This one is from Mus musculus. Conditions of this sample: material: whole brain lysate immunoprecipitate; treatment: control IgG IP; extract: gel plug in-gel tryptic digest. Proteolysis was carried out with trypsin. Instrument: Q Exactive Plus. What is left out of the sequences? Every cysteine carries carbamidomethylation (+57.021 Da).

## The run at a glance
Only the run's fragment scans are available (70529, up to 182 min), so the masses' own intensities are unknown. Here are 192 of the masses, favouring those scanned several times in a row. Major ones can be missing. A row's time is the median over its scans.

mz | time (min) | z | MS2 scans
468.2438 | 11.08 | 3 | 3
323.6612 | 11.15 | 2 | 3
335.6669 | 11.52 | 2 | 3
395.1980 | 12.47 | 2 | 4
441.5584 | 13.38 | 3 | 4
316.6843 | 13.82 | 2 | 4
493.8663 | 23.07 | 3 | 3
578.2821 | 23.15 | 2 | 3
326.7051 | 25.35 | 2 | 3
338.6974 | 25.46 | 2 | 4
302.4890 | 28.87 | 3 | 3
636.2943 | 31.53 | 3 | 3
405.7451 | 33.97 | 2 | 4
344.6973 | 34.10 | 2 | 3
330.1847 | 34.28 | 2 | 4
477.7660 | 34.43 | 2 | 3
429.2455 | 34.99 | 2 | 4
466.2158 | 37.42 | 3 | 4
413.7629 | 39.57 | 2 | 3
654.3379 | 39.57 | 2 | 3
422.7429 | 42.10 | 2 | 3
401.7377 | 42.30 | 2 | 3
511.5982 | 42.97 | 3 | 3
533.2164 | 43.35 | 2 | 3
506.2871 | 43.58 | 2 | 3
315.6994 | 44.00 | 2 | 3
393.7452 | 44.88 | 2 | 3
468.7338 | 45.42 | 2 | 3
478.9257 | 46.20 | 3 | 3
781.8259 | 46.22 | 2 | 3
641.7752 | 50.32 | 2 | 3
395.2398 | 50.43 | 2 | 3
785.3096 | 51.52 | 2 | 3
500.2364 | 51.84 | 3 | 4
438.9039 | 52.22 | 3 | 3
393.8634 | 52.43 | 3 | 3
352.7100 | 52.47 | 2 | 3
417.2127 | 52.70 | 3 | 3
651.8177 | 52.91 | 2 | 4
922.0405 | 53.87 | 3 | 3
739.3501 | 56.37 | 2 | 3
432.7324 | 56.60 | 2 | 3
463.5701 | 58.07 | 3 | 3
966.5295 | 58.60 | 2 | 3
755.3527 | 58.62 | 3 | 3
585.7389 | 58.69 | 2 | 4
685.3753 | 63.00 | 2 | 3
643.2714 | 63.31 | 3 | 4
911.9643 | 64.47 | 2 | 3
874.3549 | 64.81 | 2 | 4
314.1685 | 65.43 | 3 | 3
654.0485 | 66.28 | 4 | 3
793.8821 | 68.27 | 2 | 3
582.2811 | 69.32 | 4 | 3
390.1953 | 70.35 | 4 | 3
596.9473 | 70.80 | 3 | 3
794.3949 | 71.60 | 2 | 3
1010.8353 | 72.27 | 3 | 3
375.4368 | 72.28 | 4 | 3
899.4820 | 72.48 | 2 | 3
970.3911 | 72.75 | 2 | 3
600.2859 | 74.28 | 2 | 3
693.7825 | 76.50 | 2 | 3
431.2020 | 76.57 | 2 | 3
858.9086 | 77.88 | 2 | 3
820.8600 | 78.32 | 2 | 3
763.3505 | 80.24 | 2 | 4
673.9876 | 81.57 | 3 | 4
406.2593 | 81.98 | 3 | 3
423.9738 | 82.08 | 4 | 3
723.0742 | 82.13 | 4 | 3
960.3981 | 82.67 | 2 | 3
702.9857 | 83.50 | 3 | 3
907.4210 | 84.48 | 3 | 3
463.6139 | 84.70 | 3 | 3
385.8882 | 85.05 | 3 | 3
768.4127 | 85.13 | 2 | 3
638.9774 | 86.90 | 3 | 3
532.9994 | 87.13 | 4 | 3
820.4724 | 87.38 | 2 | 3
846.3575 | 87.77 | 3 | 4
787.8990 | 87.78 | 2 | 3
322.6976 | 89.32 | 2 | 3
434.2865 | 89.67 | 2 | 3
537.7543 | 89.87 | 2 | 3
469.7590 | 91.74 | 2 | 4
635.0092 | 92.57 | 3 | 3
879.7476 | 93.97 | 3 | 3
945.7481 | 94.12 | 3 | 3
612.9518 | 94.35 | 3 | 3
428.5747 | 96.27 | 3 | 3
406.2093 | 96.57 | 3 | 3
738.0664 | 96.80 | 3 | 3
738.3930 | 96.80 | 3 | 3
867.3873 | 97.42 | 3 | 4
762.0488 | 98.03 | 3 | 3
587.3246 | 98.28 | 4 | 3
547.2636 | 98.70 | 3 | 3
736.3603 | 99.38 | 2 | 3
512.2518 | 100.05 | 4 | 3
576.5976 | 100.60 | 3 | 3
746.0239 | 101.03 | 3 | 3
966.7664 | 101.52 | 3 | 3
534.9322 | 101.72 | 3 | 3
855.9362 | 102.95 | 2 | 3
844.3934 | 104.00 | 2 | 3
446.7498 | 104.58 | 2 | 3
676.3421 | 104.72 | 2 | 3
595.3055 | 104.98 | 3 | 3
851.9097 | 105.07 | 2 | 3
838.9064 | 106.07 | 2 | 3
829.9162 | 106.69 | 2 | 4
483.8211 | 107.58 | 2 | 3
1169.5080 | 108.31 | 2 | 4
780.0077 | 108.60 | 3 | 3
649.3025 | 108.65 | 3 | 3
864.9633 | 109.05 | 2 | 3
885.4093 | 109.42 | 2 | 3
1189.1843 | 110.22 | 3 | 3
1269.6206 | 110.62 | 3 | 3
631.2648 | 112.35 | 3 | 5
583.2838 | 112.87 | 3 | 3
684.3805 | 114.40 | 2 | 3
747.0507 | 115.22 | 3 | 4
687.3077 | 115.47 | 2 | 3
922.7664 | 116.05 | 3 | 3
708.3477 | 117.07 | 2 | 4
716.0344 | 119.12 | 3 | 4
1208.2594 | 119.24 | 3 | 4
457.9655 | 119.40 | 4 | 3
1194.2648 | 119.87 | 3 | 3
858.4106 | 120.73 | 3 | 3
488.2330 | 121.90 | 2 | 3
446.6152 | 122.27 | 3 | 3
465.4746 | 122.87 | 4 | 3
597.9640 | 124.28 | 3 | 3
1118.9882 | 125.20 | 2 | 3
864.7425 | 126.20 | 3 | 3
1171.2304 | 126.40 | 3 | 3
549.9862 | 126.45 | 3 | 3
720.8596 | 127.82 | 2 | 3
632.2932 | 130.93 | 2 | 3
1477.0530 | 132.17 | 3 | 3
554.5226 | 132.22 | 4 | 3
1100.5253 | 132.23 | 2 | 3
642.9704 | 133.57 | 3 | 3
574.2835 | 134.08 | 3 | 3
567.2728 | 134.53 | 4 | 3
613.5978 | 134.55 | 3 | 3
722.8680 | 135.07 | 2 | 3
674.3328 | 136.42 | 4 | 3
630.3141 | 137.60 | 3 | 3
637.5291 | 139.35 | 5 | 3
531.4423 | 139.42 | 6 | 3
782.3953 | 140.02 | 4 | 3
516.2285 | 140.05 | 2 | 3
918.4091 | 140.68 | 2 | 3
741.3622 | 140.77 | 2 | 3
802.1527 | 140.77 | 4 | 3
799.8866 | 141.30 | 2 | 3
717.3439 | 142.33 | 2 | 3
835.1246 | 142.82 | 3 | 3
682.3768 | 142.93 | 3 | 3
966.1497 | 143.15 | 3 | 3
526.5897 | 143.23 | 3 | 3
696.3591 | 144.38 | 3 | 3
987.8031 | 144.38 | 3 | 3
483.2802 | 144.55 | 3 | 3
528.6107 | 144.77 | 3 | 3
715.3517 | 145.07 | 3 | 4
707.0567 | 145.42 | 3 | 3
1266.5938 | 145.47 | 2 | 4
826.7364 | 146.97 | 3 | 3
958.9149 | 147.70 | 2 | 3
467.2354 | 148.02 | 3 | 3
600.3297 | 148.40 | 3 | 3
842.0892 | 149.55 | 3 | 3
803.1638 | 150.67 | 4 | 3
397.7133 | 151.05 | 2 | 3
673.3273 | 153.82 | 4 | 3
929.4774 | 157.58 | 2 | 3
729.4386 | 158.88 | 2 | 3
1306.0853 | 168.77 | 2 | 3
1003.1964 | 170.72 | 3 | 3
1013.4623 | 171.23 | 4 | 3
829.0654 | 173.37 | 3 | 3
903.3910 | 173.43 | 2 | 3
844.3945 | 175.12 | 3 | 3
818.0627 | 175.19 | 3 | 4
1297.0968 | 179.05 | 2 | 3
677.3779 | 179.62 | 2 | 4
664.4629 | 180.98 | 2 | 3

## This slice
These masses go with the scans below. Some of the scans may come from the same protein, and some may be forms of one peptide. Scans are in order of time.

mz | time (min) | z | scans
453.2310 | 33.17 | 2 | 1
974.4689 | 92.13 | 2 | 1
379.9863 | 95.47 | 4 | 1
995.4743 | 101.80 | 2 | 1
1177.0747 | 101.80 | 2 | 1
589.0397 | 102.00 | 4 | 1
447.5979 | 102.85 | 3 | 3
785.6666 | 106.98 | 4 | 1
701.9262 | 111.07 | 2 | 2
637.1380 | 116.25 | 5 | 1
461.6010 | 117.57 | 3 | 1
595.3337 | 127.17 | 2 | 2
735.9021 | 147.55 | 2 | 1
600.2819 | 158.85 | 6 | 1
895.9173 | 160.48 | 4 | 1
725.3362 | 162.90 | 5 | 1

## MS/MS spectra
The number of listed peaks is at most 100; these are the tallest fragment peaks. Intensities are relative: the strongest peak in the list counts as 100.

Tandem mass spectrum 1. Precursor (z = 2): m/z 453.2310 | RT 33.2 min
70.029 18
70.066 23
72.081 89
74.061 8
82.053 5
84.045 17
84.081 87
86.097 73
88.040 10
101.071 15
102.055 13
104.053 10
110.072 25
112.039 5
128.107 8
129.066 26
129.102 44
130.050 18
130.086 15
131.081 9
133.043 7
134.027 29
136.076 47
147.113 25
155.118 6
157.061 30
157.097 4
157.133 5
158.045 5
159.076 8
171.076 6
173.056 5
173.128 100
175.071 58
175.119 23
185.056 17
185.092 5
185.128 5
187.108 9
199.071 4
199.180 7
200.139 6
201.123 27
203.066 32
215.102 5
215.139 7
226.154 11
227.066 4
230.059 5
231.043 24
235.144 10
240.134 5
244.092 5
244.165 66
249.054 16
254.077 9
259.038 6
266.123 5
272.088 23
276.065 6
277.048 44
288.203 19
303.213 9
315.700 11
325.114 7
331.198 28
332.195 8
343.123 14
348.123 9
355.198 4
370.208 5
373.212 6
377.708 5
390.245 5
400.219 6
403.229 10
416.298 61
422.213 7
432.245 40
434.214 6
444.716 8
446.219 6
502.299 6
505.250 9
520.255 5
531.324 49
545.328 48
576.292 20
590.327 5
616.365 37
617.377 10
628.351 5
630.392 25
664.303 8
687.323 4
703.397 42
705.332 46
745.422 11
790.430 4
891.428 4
Proposed peptide: N(+0.98)SSAITSPK
Posterior probability: 0.99
Fragment assignments:
* 147.11 = y1
* 244.17 = y2
* 331.20 = y3
* 432.25 = y4
* 545.33 = y5
* 616.37 = y6
* 703.40 = y7
* 790.43 = y8
* 203.07 = b2
* 129.10 = y1-H2O
* 130.09 = y1-NH3
* 226.15 = y2-H2O
* 185.06 = b2-H2O
* 272.09 = b3-H2O
* 343.12 = b4-H2O
* 88.04 = a1
* 175.07 = a2
* 444.72 = p-NH3++
* 70.07 = imm. P
* 74.06 = imm. T
* 84.08 = imm. K-NH3
* 86.10 = imm. L/I

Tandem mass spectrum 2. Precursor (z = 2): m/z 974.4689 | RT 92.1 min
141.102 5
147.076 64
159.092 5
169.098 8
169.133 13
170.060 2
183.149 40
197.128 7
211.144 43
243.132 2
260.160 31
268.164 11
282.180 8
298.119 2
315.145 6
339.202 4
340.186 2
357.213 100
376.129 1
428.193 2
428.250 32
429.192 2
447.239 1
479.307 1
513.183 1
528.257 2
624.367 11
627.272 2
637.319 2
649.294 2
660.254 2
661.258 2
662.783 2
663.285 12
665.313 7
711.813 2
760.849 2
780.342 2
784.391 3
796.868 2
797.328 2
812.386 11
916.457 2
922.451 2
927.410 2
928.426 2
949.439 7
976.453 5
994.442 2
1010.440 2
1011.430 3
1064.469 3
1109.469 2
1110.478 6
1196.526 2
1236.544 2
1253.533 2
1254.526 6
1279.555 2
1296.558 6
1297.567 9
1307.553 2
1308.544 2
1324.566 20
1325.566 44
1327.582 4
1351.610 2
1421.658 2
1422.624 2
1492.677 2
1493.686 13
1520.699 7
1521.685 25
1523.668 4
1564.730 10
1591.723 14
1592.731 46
Proposed peptide: WQNVHFHCSGAPVAPLQ
Posterior probability: 0.99
Fragment assignments:
* 147.08 = y1
* 260.16 = y2
* 357.21 = y3
* 428.25 = y4
* 624.37 = y6
* 315.15 = b2
* 429.19 = b3
* 528.26 = b4
* 665.31 = b5
* 812.39 = b6
* 949.44 = b7
* 1109.47 = b8
* 1196.53 = b9
* 1253.53 = b10
* 627.27 = b10++
* 1324.57 = b11
* 662.78 = b11++
* 1520.70 = b13
* 760.85 = b13++
* 1591.72 = b14
* 243.13 = y2-NH3
* 339.20 = y3-H2O
* 340.19 = y3-NH3
* 298.12 = b2-NH3
* 1307.55 = b11-NH3
* 637.32 = a5
* 784.39 = a6
* 141.10 = internal AP-CO
* 169.10 = internal AP
* 169.13 = internal PV-CO
* 183.15 = internal PL-CO
* 197.13 = internal PV
* 211.14 = internal PL
* 268.16 = internal APV
* 282.18 = internal APL
* 376.13 = internal CSGA
* 159.09 = imm. W

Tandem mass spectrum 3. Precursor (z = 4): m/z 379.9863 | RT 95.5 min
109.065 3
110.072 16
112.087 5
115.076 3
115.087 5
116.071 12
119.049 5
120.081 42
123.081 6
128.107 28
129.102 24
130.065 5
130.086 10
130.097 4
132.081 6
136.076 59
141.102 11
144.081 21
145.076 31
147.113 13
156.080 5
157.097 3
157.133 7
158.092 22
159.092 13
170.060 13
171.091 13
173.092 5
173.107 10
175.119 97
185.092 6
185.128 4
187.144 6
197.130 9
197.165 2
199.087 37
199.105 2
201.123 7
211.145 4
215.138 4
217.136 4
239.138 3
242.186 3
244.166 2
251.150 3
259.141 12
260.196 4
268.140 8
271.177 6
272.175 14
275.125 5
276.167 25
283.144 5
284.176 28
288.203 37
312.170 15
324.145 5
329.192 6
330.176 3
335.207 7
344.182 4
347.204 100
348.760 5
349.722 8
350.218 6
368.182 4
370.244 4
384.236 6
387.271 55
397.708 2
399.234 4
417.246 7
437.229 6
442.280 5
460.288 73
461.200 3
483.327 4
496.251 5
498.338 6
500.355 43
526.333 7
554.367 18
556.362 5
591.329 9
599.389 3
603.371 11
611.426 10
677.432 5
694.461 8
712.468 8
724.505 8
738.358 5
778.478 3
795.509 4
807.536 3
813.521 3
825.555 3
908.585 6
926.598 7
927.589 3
Proposed peptide: KLKGAILTTMLATR
Posterior probability: 0.99
Fragment assignments:
* 175.12 = y1
* 276.17 = y2
* 347.20 = y3
* 460.29 = y4
* 591.33 = y5
* 242.19 = b2
* 498.34 = b5
* 611.43 = b6
* 724.51 = b7
* 825.56 = b8
* 926.60 = b9
* 158.09 = y1-NH3
* 259.14 = y2-NH3
* 329.19 = y3-H2O
* 330.18 = y3-NH3
* 442.28 = y4-H2O
* 807.54 = b8-H2O
* 908.59 = b9-H2O
* 370.24 = internal LKGA
* 112.09 = imm. R-NH3

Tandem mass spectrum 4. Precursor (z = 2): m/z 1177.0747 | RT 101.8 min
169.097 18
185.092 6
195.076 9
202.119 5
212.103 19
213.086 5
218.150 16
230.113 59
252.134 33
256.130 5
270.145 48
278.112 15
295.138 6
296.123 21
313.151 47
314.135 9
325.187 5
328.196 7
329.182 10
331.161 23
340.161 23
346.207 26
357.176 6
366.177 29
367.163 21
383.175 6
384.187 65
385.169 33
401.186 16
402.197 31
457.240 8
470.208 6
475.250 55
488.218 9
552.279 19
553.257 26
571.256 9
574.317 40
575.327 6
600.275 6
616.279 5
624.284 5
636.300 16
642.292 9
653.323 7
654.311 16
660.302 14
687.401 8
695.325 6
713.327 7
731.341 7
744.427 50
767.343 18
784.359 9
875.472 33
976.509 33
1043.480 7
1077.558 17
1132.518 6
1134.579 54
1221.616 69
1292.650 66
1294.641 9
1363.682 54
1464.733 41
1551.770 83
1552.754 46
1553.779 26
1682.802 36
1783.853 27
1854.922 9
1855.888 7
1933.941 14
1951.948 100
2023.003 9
Proposed peptide: QTTAPATMSTAASGTTMGLVEQAK
Posterior probability: 0.99
Fragment assignments:
* 218.15 = y2
* 346.21 = y3
* 475.25 = y4
* 574.32 = y5
* 687.40 = y6
* 744.43 = y7
* 875.47 = y8
* 976.51 = y9
* 1077.56 = y10
* 1134.58 = y11
* 1221.62 = y12
* 1292.65 = y13
* 1363.68 = y14
* 1464.73 = y15
* 1551.77 = y16
* 1682.80 = y17
* 1783.85 = y18
* 1951.95 = y20
* 2023.00 = y21
* 230.11 = b2
* 331.16 = b3
* 402.20 = b4
* 1132.52 = b12
* 328.20 = y3-H2O
* 329.18 = y3-NH3
* 457.24 = y4-H2O
* 1933.94 = y20-H2O
* 212.10 = b2-H2O
* 213.09 = b2-NH3
* 313.15 = b3-H2O
* 314.14 = b3-NH3
* 384.19 = b4-H2O
* 385.17 = b4-NH3
* 552.28 = b6-H2O
* 553.26 = b6-NH3
* 653.32 = b7-H2O
* 654.31 = b7-NH3
* 784.36 = b8-H2O
* 1043.48 = b11-H2O
* 202.12 = a2
* 169.10 = internal AP
* 252.13 = internal TAP-H2O
* 270.15 = internal TAP
* 357.18 = internal VEQ
* 401.19 = internal PATM
* 488.22 = internal PATMS

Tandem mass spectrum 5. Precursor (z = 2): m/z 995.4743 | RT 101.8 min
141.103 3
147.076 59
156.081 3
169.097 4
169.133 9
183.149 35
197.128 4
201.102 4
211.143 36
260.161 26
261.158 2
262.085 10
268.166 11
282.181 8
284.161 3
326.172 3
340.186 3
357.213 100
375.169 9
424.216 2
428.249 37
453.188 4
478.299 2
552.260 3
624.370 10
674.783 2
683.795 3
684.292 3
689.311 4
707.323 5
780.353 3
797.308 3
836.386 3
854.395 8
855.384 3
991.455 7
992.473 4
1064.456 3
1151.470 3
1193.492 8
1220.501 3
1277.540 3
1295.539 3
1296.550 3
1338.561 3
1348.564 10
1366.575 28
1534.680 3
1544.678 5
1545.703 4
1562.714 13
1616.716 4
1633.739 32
Compared with scan 2, the neutral mass is about 42.01 Da heavier. The peaks in common include that scan's y1, y2, y3, y4 and y6. Shifted by that mass: scan 2's b5 to 707.32, b6 to 854.40, b7 to 991.46, b8 to 1151.47, b10 to 1295.54.
Proposed peptide: (+42.01)-WQNVHFHCSGAPVAPLQ
Posterior probability: 0.90
Fragment assignments:
* 147.08 = y1
* 260.16 = y2
* 357.21 = y3
* 428.25 = y4
* 624.37 = y6
* 707.32 = b5
* 854.40 = b6
* 991.46 = b7
* 1151.47 = b8
* 1295.54 = b10
* 1366.58 = b11
* 683.80 = b11++
* 1562.71 = b13
* 1633.74 = b14
* 340.19 = y3-NH3
* 453.19 = b3-H2O
* 552.26 = b4-H2O
* 689.31 = b5-H2O
* 836.39 = b6-H2O
* 1220.50 = b9-H2O
* 1277.54 = b10-H2O
* 1348.56 = b11-H2O
* 674.78 = b11-H2O++
* 1544.68 = b13-H2O
* 1616.72 = b14-NH3
* 201.10 = a1
* 141.10 = internal AP-CO
* 169.10 = internal AP
* 169.13 = internal PV-CO
* 183.15 = internal PL-CO
* 197.13 = internal PV
* 211.14 = internal PL
* 268.17 = internal APV
* 282.18 = internal APL
* 478.30 = internal PVAPL
* 684.29 = b11++ isotope
* 1296.55 = b10 isotope

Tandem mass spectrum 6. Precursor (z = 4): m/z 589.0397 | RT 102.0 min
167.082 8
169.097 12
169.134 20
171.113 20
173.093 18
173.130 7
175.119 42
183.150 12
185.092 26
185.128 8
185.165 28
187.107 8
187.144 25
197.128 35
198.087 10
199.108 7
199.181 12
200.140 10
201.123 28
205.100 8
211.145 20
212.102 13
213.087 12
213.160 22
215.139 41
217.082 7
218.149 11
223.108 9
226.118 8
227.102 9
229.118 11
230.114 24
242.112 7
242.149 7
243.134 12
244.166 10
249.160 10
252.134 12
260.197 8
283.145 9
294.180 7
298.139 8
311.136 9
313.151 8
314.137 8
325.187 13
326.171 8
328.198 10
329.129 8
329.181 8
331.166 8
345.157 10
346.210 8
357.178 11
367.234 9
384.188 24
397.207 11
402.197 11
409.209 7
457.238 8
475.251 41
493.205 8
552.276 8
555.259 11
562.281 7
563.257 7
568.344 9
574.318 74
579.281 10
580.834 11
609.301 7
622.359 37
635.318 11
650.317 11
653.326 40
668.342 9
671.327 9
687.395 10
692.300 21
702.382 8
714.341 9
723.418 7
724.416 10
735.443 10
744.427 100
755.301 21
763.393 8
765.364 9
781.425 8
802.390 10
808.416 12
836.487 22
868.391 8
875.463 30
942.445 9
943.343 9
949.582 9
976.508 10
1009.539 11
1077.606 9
Same neutral mass as scan 4, in a different charge state and at about the same time. Shared peaks include scan 4's y2, y3, y4, y5, y6, y7, y8 and y9.
Proposed peptide: QTTAPATMSTAASGTTMGLVEQAK
Posterior probability: 0.99
Fragment assignments:
* 218.15 = y2
* 346.21 = y3
* 475.25 = y4
* 574.32 = y5
* 687.40 = y6
* 744.43 = y7
* 875.46 = y8
* 976.51 = y9
* 230.11 = b2
* 331.17 = b3
* 402.20 = b4
* 671.33 = b7
* 802.39 = b8
* 200.14 = y2-H2O
* 201.12 = y2-NH3
* 328.20 = y3-H2O
* 329.18 = y3-NH3
* 457.24 = y4-H2O
* 212.10 = b2-H2O
* 213.09 = b2-NH3
* 313.15 = b3-H2O
* 314.14 = b3-NH3
* 384.19 = b4-H2O
* 552.28 = b6-H2O
* 653.33 = b7-H2O
* 357.18 = internal VEQ

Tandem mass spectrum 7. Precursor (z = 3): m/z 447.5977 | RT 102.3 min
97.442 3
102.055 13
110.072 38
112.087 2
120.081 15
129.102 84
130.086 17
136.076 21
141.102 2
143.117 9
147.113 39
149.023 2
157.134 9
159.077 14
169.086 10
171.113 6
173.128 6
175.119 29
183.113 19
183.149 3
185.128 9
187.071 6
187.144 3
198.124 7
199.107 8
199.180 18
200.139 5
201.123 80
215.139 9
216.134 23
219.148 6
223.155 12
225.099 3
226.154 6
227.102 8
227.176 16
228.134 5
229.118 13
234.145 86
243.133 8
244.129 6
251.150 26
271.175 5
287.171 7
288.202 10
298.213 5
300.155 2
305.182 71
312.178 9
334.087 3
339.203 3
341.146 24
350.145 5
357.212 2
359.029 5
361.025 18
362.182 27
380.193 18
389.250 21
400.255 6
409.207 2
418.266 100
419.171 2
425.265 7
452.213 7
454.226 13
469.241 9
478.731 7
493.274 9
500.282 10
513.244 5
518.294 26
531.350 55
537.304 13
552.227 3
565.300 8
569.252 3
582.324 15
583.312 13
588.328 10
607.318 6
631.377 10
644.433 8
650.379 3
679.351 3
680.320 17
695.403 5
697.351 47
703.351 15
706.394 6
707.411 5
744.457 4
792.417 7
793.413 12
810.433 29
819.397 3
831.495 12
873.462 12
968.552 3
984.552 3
Proposed peptide: DLKPENLLLASK
Posterior probability: 0.99
Fragment assignments:
* 147.11 = y1
* 234.15 = y2
* 305.18 = y3
* 418.27 = y4
* 531.35 = y5
* 644.43 = y6
* 229.12 = b2
* 357.21 = b3
* 583.31 = b5
* 697.35 = b6
* 810.43 = b7
* 129.10 = y1-H2O
* 130.09 = y1-NH3
* 216.13 = y2-H2O
* 287.17 = y3-H2O
* 400.26 = y4-H2O
* 339.20 = b3-H2O
* 565.30 = b5-H2O
* 680.32 = b6-NH3
* 792.42 = b7-H2O
* 793.41 = b7-NH3
* 201.12 = a2
* 157.13 = internal LA-CO
* 159.08 = internal AS
* 185.13 = internal LA
* 199.11 = internal PE-CO
* 199.18 = internal LL-CO
* 200.14 = internal NL-CO
* 226.15 = internal KP
* 227.10 = internal PE
* 227.18 = internal LL
* 228.13 = internal NL
* 298.21 = internal LLA
* 341.15 = internal PEN
* 454.23 = internal PENL
* 469.24 = internal KPEN
* 102.06 = imm. E

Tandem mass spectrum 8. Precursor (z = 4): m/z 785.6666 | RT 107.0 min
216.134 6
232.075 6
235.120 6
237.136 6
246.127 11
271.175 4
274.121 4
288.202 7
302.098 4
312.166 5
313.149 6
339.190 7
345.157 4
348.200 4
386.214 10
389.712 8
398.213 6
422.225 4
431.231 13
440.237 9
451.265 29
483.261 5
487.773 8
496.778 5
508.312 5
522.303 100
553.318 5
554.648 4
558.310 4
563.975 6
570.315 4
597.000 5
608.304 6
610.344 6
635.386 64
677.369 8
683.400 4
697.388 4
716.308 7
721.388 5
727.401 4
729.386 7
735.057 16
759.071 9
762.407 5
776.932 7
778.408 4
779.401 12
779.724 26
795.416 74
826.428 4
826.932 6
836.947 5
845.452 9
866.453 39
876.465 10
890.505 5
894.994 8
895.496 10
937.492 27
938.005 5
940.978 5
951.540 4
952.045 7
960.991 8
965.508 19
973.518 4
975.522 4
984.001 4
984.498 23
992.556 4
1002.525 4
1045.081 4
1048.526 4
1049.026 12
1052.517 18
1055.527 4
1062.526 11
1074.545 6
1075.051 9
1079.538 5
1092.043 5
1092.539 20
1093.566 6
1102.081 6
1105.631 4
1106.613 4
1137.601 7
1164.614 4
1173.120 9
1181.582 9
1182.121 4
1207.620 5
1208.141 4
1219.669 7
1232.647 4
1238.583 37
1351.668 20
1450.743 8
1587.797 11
Proposed peptide: NSKPIHTTILNPHVHVIGEDAACIAYIR
Posterior probability: 0.99
Fragment assignments:
* 288.20 = y2
* 451.27 = y3
* 522.30 = y4
* 635.39 = y5
* 795.42 = y6
* 398.21 = y6++
* 866.45 = y7
* 937.49 = y8
* 1052.52 = y9
* 1238.58 = y11
* 1351.67 = y12
* 1450.74 = y13
* 1587.80 = y14
* 960.99 = y17++
* 1074.55 = y19++
* 677.37 = b6
* 339.19 = b6++
* 389.71 = b7++
* 440.24 = b8++
* 992.56 = b9
* 496.78 = b9++
* 1105.63 = b10
* 553.32 = b10++
* 1219.67 = b11
* 610.34 = b11++
* 727.40 = b13++
* 776.93 = b14++
* 845.45 = b15++
* 563.98 = b15+++
* 894.99 = b16++
* 597.00 = b16+++
* 951.54 = b17++
* 1102.08 = b20++
* 735.06 = b20+++
* 1137.60 = b21++
* 1173.12 = b22++
* 271.18 = y2-NH3
* 312.17 = b3-H2O
* 313.15 = b3-NH3
* 431.23 = b8-H2O++
* 975.52 = b9-NH3
* 487.77 = b9-H2O++
* 836.95 = b15-NH3++
* 1093.57 = b20-NH3++
* 1164.61 = b22-NH3++
* 216.13 = internal SK
* 232.08 = internal AC
* 235.12 = internal PH
* 237.14 = internal HV
* 246.13 = internal CI-CO
* 274.12 = internal CI
* 302.10 = internal GED
* 345.16 = internal ACI
* 348.20 = internal PIH
* 570.32 = internal PHVHV
* 683.40 = internal PHVHVI
* 895.50 = b16++ isotope
* 952.05 = b17++ isotope
* 1075.05 = y19++ isotope

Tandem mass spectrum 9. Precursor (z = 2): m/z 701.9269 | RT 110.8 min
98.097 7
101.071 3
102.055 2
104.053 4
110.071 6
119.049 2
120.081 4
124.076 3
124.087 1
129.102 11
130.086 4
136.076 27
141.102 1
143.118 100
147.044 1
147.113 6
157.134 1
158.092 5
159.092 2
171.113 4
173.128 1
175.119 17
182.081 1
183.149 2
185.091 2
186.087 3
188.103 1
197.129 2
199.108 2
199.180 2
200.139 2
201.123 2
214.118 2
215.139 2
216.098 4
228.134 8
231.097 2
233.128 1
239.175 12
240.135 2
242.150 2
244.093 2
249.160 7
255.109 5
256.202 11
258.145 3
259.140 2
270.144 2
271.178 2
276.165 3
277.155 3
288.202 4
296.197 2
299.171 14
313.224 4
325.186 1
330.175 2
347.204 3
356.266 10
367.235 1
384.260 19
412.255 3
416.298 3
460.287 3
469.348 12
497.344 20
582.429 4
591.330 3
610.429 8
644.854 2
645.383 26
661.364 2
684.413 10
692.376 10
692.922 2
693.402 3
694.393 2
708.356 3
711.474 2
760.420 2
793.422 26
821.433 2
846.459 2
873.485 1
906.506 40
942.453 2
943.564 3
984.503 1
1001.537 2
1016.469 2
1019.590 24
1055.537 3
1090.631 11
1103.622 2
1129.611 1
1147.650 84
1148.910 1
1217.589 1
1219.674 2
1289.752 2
Against scan 3, the neutral mass is about 114.08 Da lighter. Shared peaks include that scan's y1, y2, y3, y4 and y5. Shifted by that mass: that scan's b5 to 384.26 (b4 here), b6 to 497.34 (b5 here), b7 to 610.43 (b6 here), b8 to 711.47 (b7 here).
Proposed peptide: LK(+14.02)GAILTTMLATR
Posterior probability: 0.90
Fragment assignments:
* 175.12 = y1
* 276.17 = y2
* 347.20 = y3
* 460.29 = y4
* 591.33 = y5
* 692.38 = y6
* 793.42 = y7
* 906.51 = y8
* 1019.59 = y9
* 1090.63 = y10
* 1147.65 = y11
* 1289.75 = y12
* 645.38 = y12++
* 256.20 = b2
* 313.22 = b3
* 384.26 = b4
* 497.34 = b5
* 610.43 = b6
* 711.47 = b7
* 943.56 = b9
* 158.09 = y1-NH3
* 259.14 = y2-NH3
* 330.18 = y3-NH3
* 239.18 = b2-NH3
* 296.20 = b3-NH3
* 367.24 = b4-NH3
* 356.27 = a4
* 469.35 = a5
* 582.43 = a6
* 692.92 = p-H2O++
* 197.13 = internal LT-H2O
* 200.14 = internal K(+14.02)G
* 215.14 = internal LT
* 242.15 = internal GAI
* 271.18 = internal K(+14.02)GA
* 104.05 = imm. M

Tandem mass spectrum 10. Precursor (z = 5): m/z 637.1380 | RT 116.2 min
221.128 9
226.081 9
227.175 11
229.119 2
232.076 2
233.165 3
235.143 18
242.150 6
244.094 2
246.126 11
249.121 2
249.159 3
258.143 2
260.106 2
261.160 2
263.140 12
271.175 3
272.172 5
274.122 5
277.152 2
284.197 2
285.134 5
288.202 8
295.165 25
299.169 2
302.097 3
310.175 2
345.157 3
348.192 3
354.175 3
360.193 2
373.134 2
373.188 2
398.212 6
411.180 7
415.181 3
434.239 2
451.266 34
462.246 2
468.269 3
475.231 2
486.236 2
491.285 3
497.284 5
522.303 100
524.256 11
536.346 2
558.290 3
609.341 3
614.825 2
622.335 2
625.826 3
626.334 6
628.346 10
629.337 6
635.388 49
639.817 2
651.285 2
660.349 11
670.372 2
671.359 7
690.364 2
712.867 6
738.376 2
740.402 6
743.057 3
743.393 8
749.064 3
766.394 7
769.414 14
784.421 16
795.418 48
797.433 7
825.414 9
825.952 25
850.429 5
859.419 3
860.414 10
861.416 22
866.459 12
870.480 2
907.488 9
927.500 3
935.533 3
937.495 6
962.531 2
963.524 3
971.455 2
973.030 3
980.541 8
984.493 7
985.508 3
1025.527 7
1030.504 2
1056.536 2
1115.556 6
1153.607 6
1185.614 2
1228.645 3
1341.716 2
Proposed peptide: (+42.01)-NSKPIHTTILNPHVHVIGEDAACIAYIR
Posterior probability: 0.35
Fragment assignments:
* 288.20 = y2
* 451.27 = y3
* 522.30 = y4
* 635.39 = y5
* 795.42 = y6
* 398.21 = y6++
* 866.46 = y7
* 937.50 = y8
* 244.09 = b2
* 360.19 = b6++
* 749.06 = b20+++
* 271.18 = y2-NH3
* 434.24 = y3-NH3
* 226.08 = b2-H2O
* 354.18 = b3-H2O
* 622.34 = b11-H2O++
* 1341.72 = b12-NH3
* 671.36 = b12-NH3++
* 907.49 = b16-NH3++
* 963.52 = b17-H2O++
* 1185.61 = b22-NH3++
* 227.18 = internal IL
* 232.08 = internal AC
* 246.13 = internal CI-CO
* 274.12 = internal CI
* 302.10 = internal GED
* 345.16 = internal ACI
* 348.19 = internal IAY
* 373.13 = internal GEDA
* 415.18 = internal IGED
* 462.25 = internal LNPH

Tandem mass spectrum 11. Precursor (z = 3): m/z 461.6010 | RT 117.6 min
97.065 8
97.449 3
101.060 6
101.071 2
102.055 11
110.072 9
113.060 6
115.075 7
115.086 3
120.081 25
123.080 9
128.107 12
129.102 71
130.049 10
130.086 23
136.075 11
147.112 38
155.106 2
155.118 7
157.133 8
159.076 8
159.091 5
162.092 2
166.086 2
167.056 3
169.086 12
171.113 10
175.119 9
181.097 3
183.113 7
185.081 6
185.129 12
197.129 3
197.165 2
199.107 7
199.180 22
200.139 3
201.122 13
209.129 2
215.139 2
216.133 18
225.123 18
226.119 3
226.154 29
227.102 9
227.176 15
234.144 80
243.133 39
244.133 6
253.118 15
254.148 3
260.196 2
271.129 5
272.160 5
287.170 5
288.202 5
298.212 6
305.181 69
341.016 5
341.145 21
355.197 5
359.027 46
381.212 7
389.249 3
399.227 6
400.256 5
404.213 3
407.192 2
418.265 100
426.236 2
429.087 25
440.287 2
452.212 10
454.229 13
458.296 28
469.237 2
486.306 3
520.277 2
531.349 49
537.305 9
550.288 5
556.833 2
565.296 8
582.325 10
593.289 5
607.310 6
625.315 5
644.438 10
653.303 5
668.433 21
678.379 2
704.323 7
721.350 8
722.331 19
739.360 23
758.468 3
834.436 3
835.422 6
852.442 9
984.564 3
Relative to scan 7, this peptide measures about 42.01 Da heavier. Shared peaks include scan 7's y1, y2, y3, y4, y5 and y6. Shifted by that mass: scan 7's b2 to 271.13, b3 to 399.23, b5 to 625.32, b6 to 739.36, b7 to 852.44.
Proposed peptide: (+42.01)-DLKPENLLLASK
Posterior probability: 0.70
Fragment assignments:
* 147.11 = y1
* 234.14 = y2
* 305.18 = y3
* 418.27 = y4
* 531.35 = y5
* 644.44 = y6
* 758.47 = y7
* 984.56 = y9
* 556.83 = y10++
* 271.13 = b2
* 399.23 = b3
* 625.32 = b5
* 739.36 = b6
* 852.44 = b7
* 129.10 = y1-H2O
* 130.09 = y1-NH3
* 216.13 = y2-H2O
* 287.17 = y3-H2O
* 400.26 = y4-H2O
* 201.12 = y4-NH3++
* 253.12 = b2-H2O
* 381.21 = b3-H2O
* 607.31 = b5-H2O
* 721.35 = b6-H2O
* 722.33 = b6-NH3
* 834.44 = b7-H2O
* 835.42 = b7-NH3
* 130.05 = a1
* 243.13 = a2
* 157.13 = internal LA-CO
* 159.08 = internal AS
* 185.13 = internal LA
* 199.11 = internal PE-CO
* 199.18 = internal LL-CO
* 226.15 = internal KP
* 227.10 = internal PE
* 227.18 = internal LL
* 254.15 = internal LAS-H2O
* 272.16 = internal LAS
* 298.21 = internal LLA
* 341.15 = internal PEN
* 355.20 = internal KPE
* 454.23 = internal PENL
* 469.24 = internal KPEN
* 102.06 = imm. E

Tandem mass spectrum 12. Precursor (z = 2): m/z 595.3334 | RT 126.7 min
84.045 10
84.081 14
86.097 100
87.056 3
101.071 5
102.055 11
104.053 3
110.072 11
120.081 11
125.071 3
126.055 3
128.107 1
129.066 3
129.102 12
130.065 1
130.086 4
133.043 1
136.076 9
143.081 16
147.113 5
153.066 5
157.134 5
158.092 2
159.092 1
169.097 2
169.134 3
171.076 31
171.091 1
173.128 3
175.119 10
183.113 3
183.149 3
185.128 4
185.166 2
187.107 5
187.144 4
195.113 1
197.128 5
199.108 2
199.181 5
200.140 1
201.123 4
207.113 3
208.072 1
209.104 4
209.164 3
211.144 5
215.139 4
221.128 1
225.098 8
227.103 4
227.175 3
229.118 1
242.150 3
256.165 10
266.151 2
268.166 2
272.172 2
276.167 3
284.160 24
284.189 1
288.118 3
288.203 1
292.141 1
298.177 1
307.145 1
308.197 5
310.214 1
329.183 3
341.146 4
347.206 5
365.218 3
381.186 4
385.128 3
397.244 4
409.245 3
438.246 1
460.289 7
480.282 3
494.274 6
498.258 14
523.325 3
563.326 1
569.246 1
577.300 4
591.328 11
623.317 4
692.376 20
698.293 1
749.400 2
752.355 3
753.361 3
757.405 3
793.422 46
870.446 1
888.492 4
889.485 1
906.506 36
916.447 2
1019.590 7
Relative to scan 3, this peptide measures about 327.26 Da lighter. Recurring here: scan 3's y1, y2, y3, y4 and y5. Shifted by that mass: that scan's b5 to 171.08 (b2 here), b6 to 284.16 (b3 here), b7 to 397.24 (b4 here).
Proposed peptide: (+42.01)-GAILTTMLATR
Posterior probability: 0.75
Fragment assignments:
* 175.12 = y1
* 276.17 = y2
* 347.21 = y3
* 460.29 = y4
* 591.33 = y5
* 692.38 = y6
* 793.42 = y7
* 906.51 = y8
* 1019.59 = y9
* 171.08 = b2
* 284.16 = b3
* 397.24 = b4
* 158.09 = y1-NH3
* 888.49 = y8-H2O
* 889.49 = y8-NH3
* 153.07 = b2-H2O
* 266.15 = b3-H2O
* 480.28 = b5-H2O
* 143.08 = a2
* 256.17 = a3
* 157.13 = internal AI-CO
* 185.13 = internal AI
* 187.14 = internal LT-CO
* 197.13 = internal LT-H2O
* 199.18 = internal IL-CO
* 215.14 = internal LT
* 227.18 = internal IL
* 86.10 = imm. L/I
* 104.05 = imm. M

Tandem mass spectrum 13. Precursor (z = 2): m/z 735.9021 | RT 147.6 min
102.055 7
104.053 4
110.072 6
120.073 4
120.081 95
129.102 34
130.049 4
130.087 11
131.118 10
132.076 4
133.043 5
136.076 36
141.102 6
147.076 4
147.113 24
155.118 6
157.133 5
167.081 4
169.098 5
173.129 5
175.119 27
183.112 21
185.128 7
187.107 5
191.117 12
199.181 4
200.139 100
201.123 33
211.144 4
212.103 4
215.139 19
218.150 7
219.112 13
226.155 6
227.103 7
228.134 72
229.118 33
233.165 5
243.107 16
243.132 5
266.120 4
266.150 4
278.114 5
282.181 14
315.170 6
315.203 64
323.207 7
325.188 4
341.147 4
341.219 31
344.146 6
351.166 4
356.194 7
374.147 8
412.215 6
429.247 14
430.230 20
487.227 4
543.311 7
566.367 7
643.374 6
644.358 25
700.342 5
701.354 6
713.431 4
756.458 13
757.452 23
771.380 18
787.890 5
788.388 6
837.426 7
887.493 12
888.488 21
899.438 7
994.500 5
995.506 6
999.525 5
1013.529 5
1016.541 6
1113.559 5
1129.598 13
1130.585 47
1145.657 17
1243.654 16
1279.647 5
Proposed peptide: NLINQMLTIN(+0.98)PAK
Posterior probability: 0.95
Fragment assignments:
* 147.11 = y1
* 218.15 = y2
* 315.20 = y3
* 430.23 = y4
* 543.31 = y5
* 644.36 = y6
* 757.45 = y7
* 888.49 = y8
* 1016.54 = y9
* 1130.59 = y10
* 1243.65 = y11
* 228.13 = b2
* 341.22 = b3
* 129.10 = y1-H2O
* 130.09 = y1-NH3
* 201.12 = y2-NH3
* 999.53 = y9-NH3
* 1113.56 = y10-NH3
* 323.21 = b3-H2O
* 200.14 = a2
* 141.10 = internal PA-CO
* 169.10 = internal PA
* 215.14 = internal LT
* 229.12 = internal IN(+0.98)
* 243.11 = internal NQ
* 356.19 = internal INQ
* 374.15 = internal NQM
* 104.05 = imm. M

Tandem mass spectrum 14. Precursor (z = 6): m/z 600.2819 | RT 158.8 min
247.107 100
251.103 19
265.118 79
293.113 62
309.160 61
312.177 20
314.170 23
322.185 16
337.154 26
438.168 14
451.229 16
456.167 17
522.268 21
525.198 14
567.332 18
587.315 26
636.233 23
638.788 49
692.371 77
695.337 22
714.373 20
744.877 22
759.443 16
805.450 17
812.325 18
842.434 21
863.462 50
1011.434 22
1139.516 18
Proposed peptide: EYYSEADASHCIQQILEAVLHCHQM(+15.99)GVVHR
Posterior probability: 0.90
Fragment assignments:
* 312.18 = y2
* 567.33 = y5
* 714.37 = y6
* 842.43 = y7
* 1139.52 = y9
* 638.79 = y10++
* 695.34 = y11++
* 744.88 = y12++
* 293.11 = b2
* 438.17 = b3-H2O
* 525.20 = b4-H2O
* 265.12 = a2
* 314.17 = internal LEA
* 456.17 = internal ASHC

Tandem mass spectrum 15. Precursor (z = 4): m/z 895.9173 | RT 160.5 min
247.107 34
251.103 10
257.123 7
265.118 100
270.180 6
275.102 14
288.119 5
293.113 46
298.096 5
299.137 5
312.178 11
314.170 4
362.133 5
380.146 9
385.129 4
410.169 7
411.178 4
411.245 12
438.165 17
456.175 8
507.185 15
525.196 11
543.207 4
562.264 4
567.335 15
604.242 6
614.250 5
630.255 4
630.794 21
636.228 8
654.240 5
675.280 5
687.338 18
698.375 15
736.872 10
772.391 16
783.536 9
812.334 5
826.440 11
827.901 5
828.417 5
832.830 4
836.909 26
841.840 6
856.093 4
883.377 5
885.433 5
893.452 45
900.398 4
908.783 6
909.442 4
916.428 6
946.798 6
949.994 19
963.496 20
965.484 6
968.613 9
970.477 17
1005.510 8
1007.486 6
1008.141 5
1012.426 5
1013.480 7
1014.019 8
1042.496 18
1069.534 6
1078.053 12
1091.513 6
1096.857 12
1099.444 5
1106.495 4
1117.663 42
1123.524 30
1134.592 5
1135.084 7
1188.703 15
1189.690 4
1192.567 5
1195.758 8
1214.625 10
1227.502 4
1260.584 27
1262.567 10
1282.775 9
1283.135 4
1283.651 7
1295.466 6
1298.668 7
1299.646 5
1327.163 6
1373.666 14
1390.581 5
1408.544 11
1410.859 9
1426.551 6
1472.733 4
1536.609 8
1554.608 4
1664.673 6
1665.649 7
Against scan 14, the neutral mass is about 16.01 Da lighter. Shared peaks include scan 14's b2, y2 and y5. Shifted by that mass, divided by the ion's charge: scan 14's y6 to 698.38, y7 to 826.44, y9 to 1123.52, y10++ to 630.79, y11++ to 687.34.
Proposed peptide: EYYSEADASHCIQQILEAVLHCHQMGVVHR
Posterior probability: 0.99
Fragment assignments:
* 312.18 = y2
* 411.25 = y3
* 567.34 = y5
* 698.38 = y6
* 826.44 = y7
* 963.50 = y8
* 1123.52 = y9
* 562.26 = y9++
* 1260.58 = y10
* 630.79 = y10++
* 1373.67 = y11
* 687.34 = y11++
* 1472.73 = y12
* 736.87 = y12++
* 772.39 = y13++
* 836.91 = y14++
* 893.45 = y15++
* 949.99 = y16++
* 1014.02 = y17++
* 1078.05 = y18++
* 1134.59 = y19++
* 1283.14 = y21++
* 946.80 = y24+++
* 970.48 = y25+++
* 1013.48 = y26+++
* 1042.50 = y27+++
* 1096.86 = y28+++
* 293.11 = b2
* 456.18 = b3
* 543.21 = b4
* 1426.55 = b12
* 1554.61 = b13
* 841.84 = b14++
* 1106.50 = y9-NH3
* 827.90 = y14-H2O++
* 1005.51 = y17-NH3++
* 1069.53 = y18-NH3++
* 275.10 = b2-H2O
* 438.17 = b3-H2O
* 525.20 = b4-H2O
* 654.24 = b5-H2O
* 1295.47 = b11-H2O
* 1408.54 = b12-H2O
* 1536.61 = b13-H2O
* 1664.67 = b14-H2O
* 1665.65 = b14-NH3
* 832.83 = b14-H2O++
* 265.12 = a2
* 251.10 = internal YS
* 257.12 = internal QQ
* 288.12 = internal SEA
* 298.10 = internal HC
* 314.17 = internal LEA
* 362.13 = internal YSE-H2O
* 380.15 = internal YSE
* 385.13 = internal SHC
* 411.18 = internal HCI
* 1135.08 = y19++ isotope

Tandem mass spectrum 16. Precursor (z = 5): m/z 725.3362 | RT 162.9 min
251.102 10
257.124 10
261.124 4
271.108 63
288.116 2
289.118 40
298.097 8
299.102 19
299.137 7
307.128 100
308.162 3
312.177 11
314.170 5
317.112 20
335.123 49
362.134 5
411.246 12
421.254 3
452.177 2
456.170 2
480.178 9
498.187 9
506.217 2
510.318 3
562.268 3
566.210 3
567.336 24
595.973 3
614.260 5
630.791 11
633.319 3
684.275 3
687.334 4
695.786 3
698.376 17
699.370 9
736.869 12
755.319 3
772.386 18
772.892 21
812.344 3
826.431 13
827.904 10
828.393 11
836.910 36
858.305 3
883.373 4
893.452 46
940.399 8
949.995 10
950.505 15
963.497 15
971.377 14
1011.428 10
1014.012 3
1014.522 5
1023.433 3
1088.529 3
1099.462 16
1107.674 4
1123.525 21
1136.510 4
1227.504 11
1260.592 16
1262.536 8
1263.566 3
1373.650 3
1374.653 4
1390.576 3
Relative to scan 15, this peptide measures about 42.00 Da heavier. The peaks in common include that scan's y11, y11++, y12++, y13++, y14++, y15++, y16++ and y17++. Moved by the same mass: scan 15's b2 to 335.12, b3 to 498.19.
Proposed peptide: (+42.01)-EYYSEADASHCIQQILEAVLHCHQMGVVHR
Posterior probability: 0.85
Fragment assignments:
* 312.18 = y2
* 411.25 = y3
* 510.32 = y4
* 567.34 = y5
* 698.38 = y6
* 826.43 = y7
* 963.50 = y8
* 1123.53 = y9
* 562.27 = y9++
* 1260.59 = y10
* 630.79 = y10++
* 1373.65 = y11
* 687.33 = y11++
* 736.87 = y12++
* 772.39 = y13++
* 836.91 = y14++
* 893.45 = y15++
* 595.97 = y15+++
* 950.00 = y16++
* 1014.01 = y17++
* 335.12 = b2
* 498.19 = b3
* 971.38 = b8
* 827.90 = y14-H2O++
* 828.39 = y14-NH3++
* 317.11 = b2-H2O
* 480.18 = b3-H2O
* 307.13 = a2
* 251.10 = internal YS
* 257.12 = internal QQ
* 288.12 = internal SEA
* 298.10 = internal HC
* 314.17 = internal LEA
* 421.25 = internal AVLH
* 772.89 = y13++ isotope
* 1014.52 = y17++ isotope
* 1374.65 = y11 isotope

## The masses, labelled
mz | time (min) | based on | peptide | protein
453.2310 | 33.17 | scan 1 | N(+0.98)SSAITSPK | Camk2b
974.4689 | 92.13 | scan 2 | WQNVHFHCSGAPVAPLQ | Camk2b
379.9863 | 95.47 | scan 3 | KLKGAILTTMLATR | Camk2b (or a close relative)
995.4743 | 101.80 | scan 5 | (+42.01)-WQNVHFHCSGAPVAPLQ | Camk2b
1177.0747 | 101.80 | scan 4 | QTTAPATMSTAASGTTMGLVEQAK | Camk2b
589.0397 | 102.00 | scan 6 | QTTAPATMSTAASGTTMGLVEQAK | Camk2b
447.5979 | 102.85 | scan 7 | DLKPENLLLASK | Camk2b (or a close relative)
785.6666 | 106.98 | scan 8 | NSKPIHTTILNPHVHVIGEDAACIAYIR | Camk2b (or a close relative)
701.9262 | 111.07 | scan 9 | LK(+14.02)GAILTTMLATR | Camk2b (or a close relative)
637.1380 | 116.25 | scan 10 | (+42.01)-NSKPIHTTILNPHVHVIGEDAACIAYIR (only a guess) | Camk2b (or a close relative), if the peptide is right
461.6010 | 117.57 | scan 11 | (+42.01)-DLKPENLLLASK (uncertain) | Camk2b (or a close relative), if the peptide is right
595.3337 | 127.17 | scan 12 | (+42.01)-GAILTTMLATR (uncertain) | Camk2b (or a close relative), if the peptide is right
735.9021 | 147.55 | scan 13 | NLINQMLTIN(+0.98)PAK | Camk2b (or a close relative)
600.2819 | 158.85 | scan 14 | EYYSEADASHCIQQILEAVLHCHQM(+15.99)GVVHR | Camk2b (or a close relative)
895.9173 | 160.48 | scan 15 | EYYSEADASHCIQQILEAVLHCHQMGVVHR | Camk2b (or a close relative)
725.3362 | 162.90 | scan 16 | (+42.01)-EYYSEADASHCIQQILEAVLHCHQMGVVHR | Camk2b (or a close relative)

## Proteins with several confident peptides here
- Scans 1, 2, 3, 4, 5, 6, 7, 8, 9, 13, 14, 15 and 16: 9 peptides of Calcium/calmodulin-dependent protein kinase type II subunit beta (Camk2b, P28652). These scans cover residues 106-147, 247-259, 299-312, 319-342, 361-369, 470-497 and 526-542 of its 542 residues. 6 of the peptides could also come from a close relative. Scans 10, 11 and 12 may belong here too.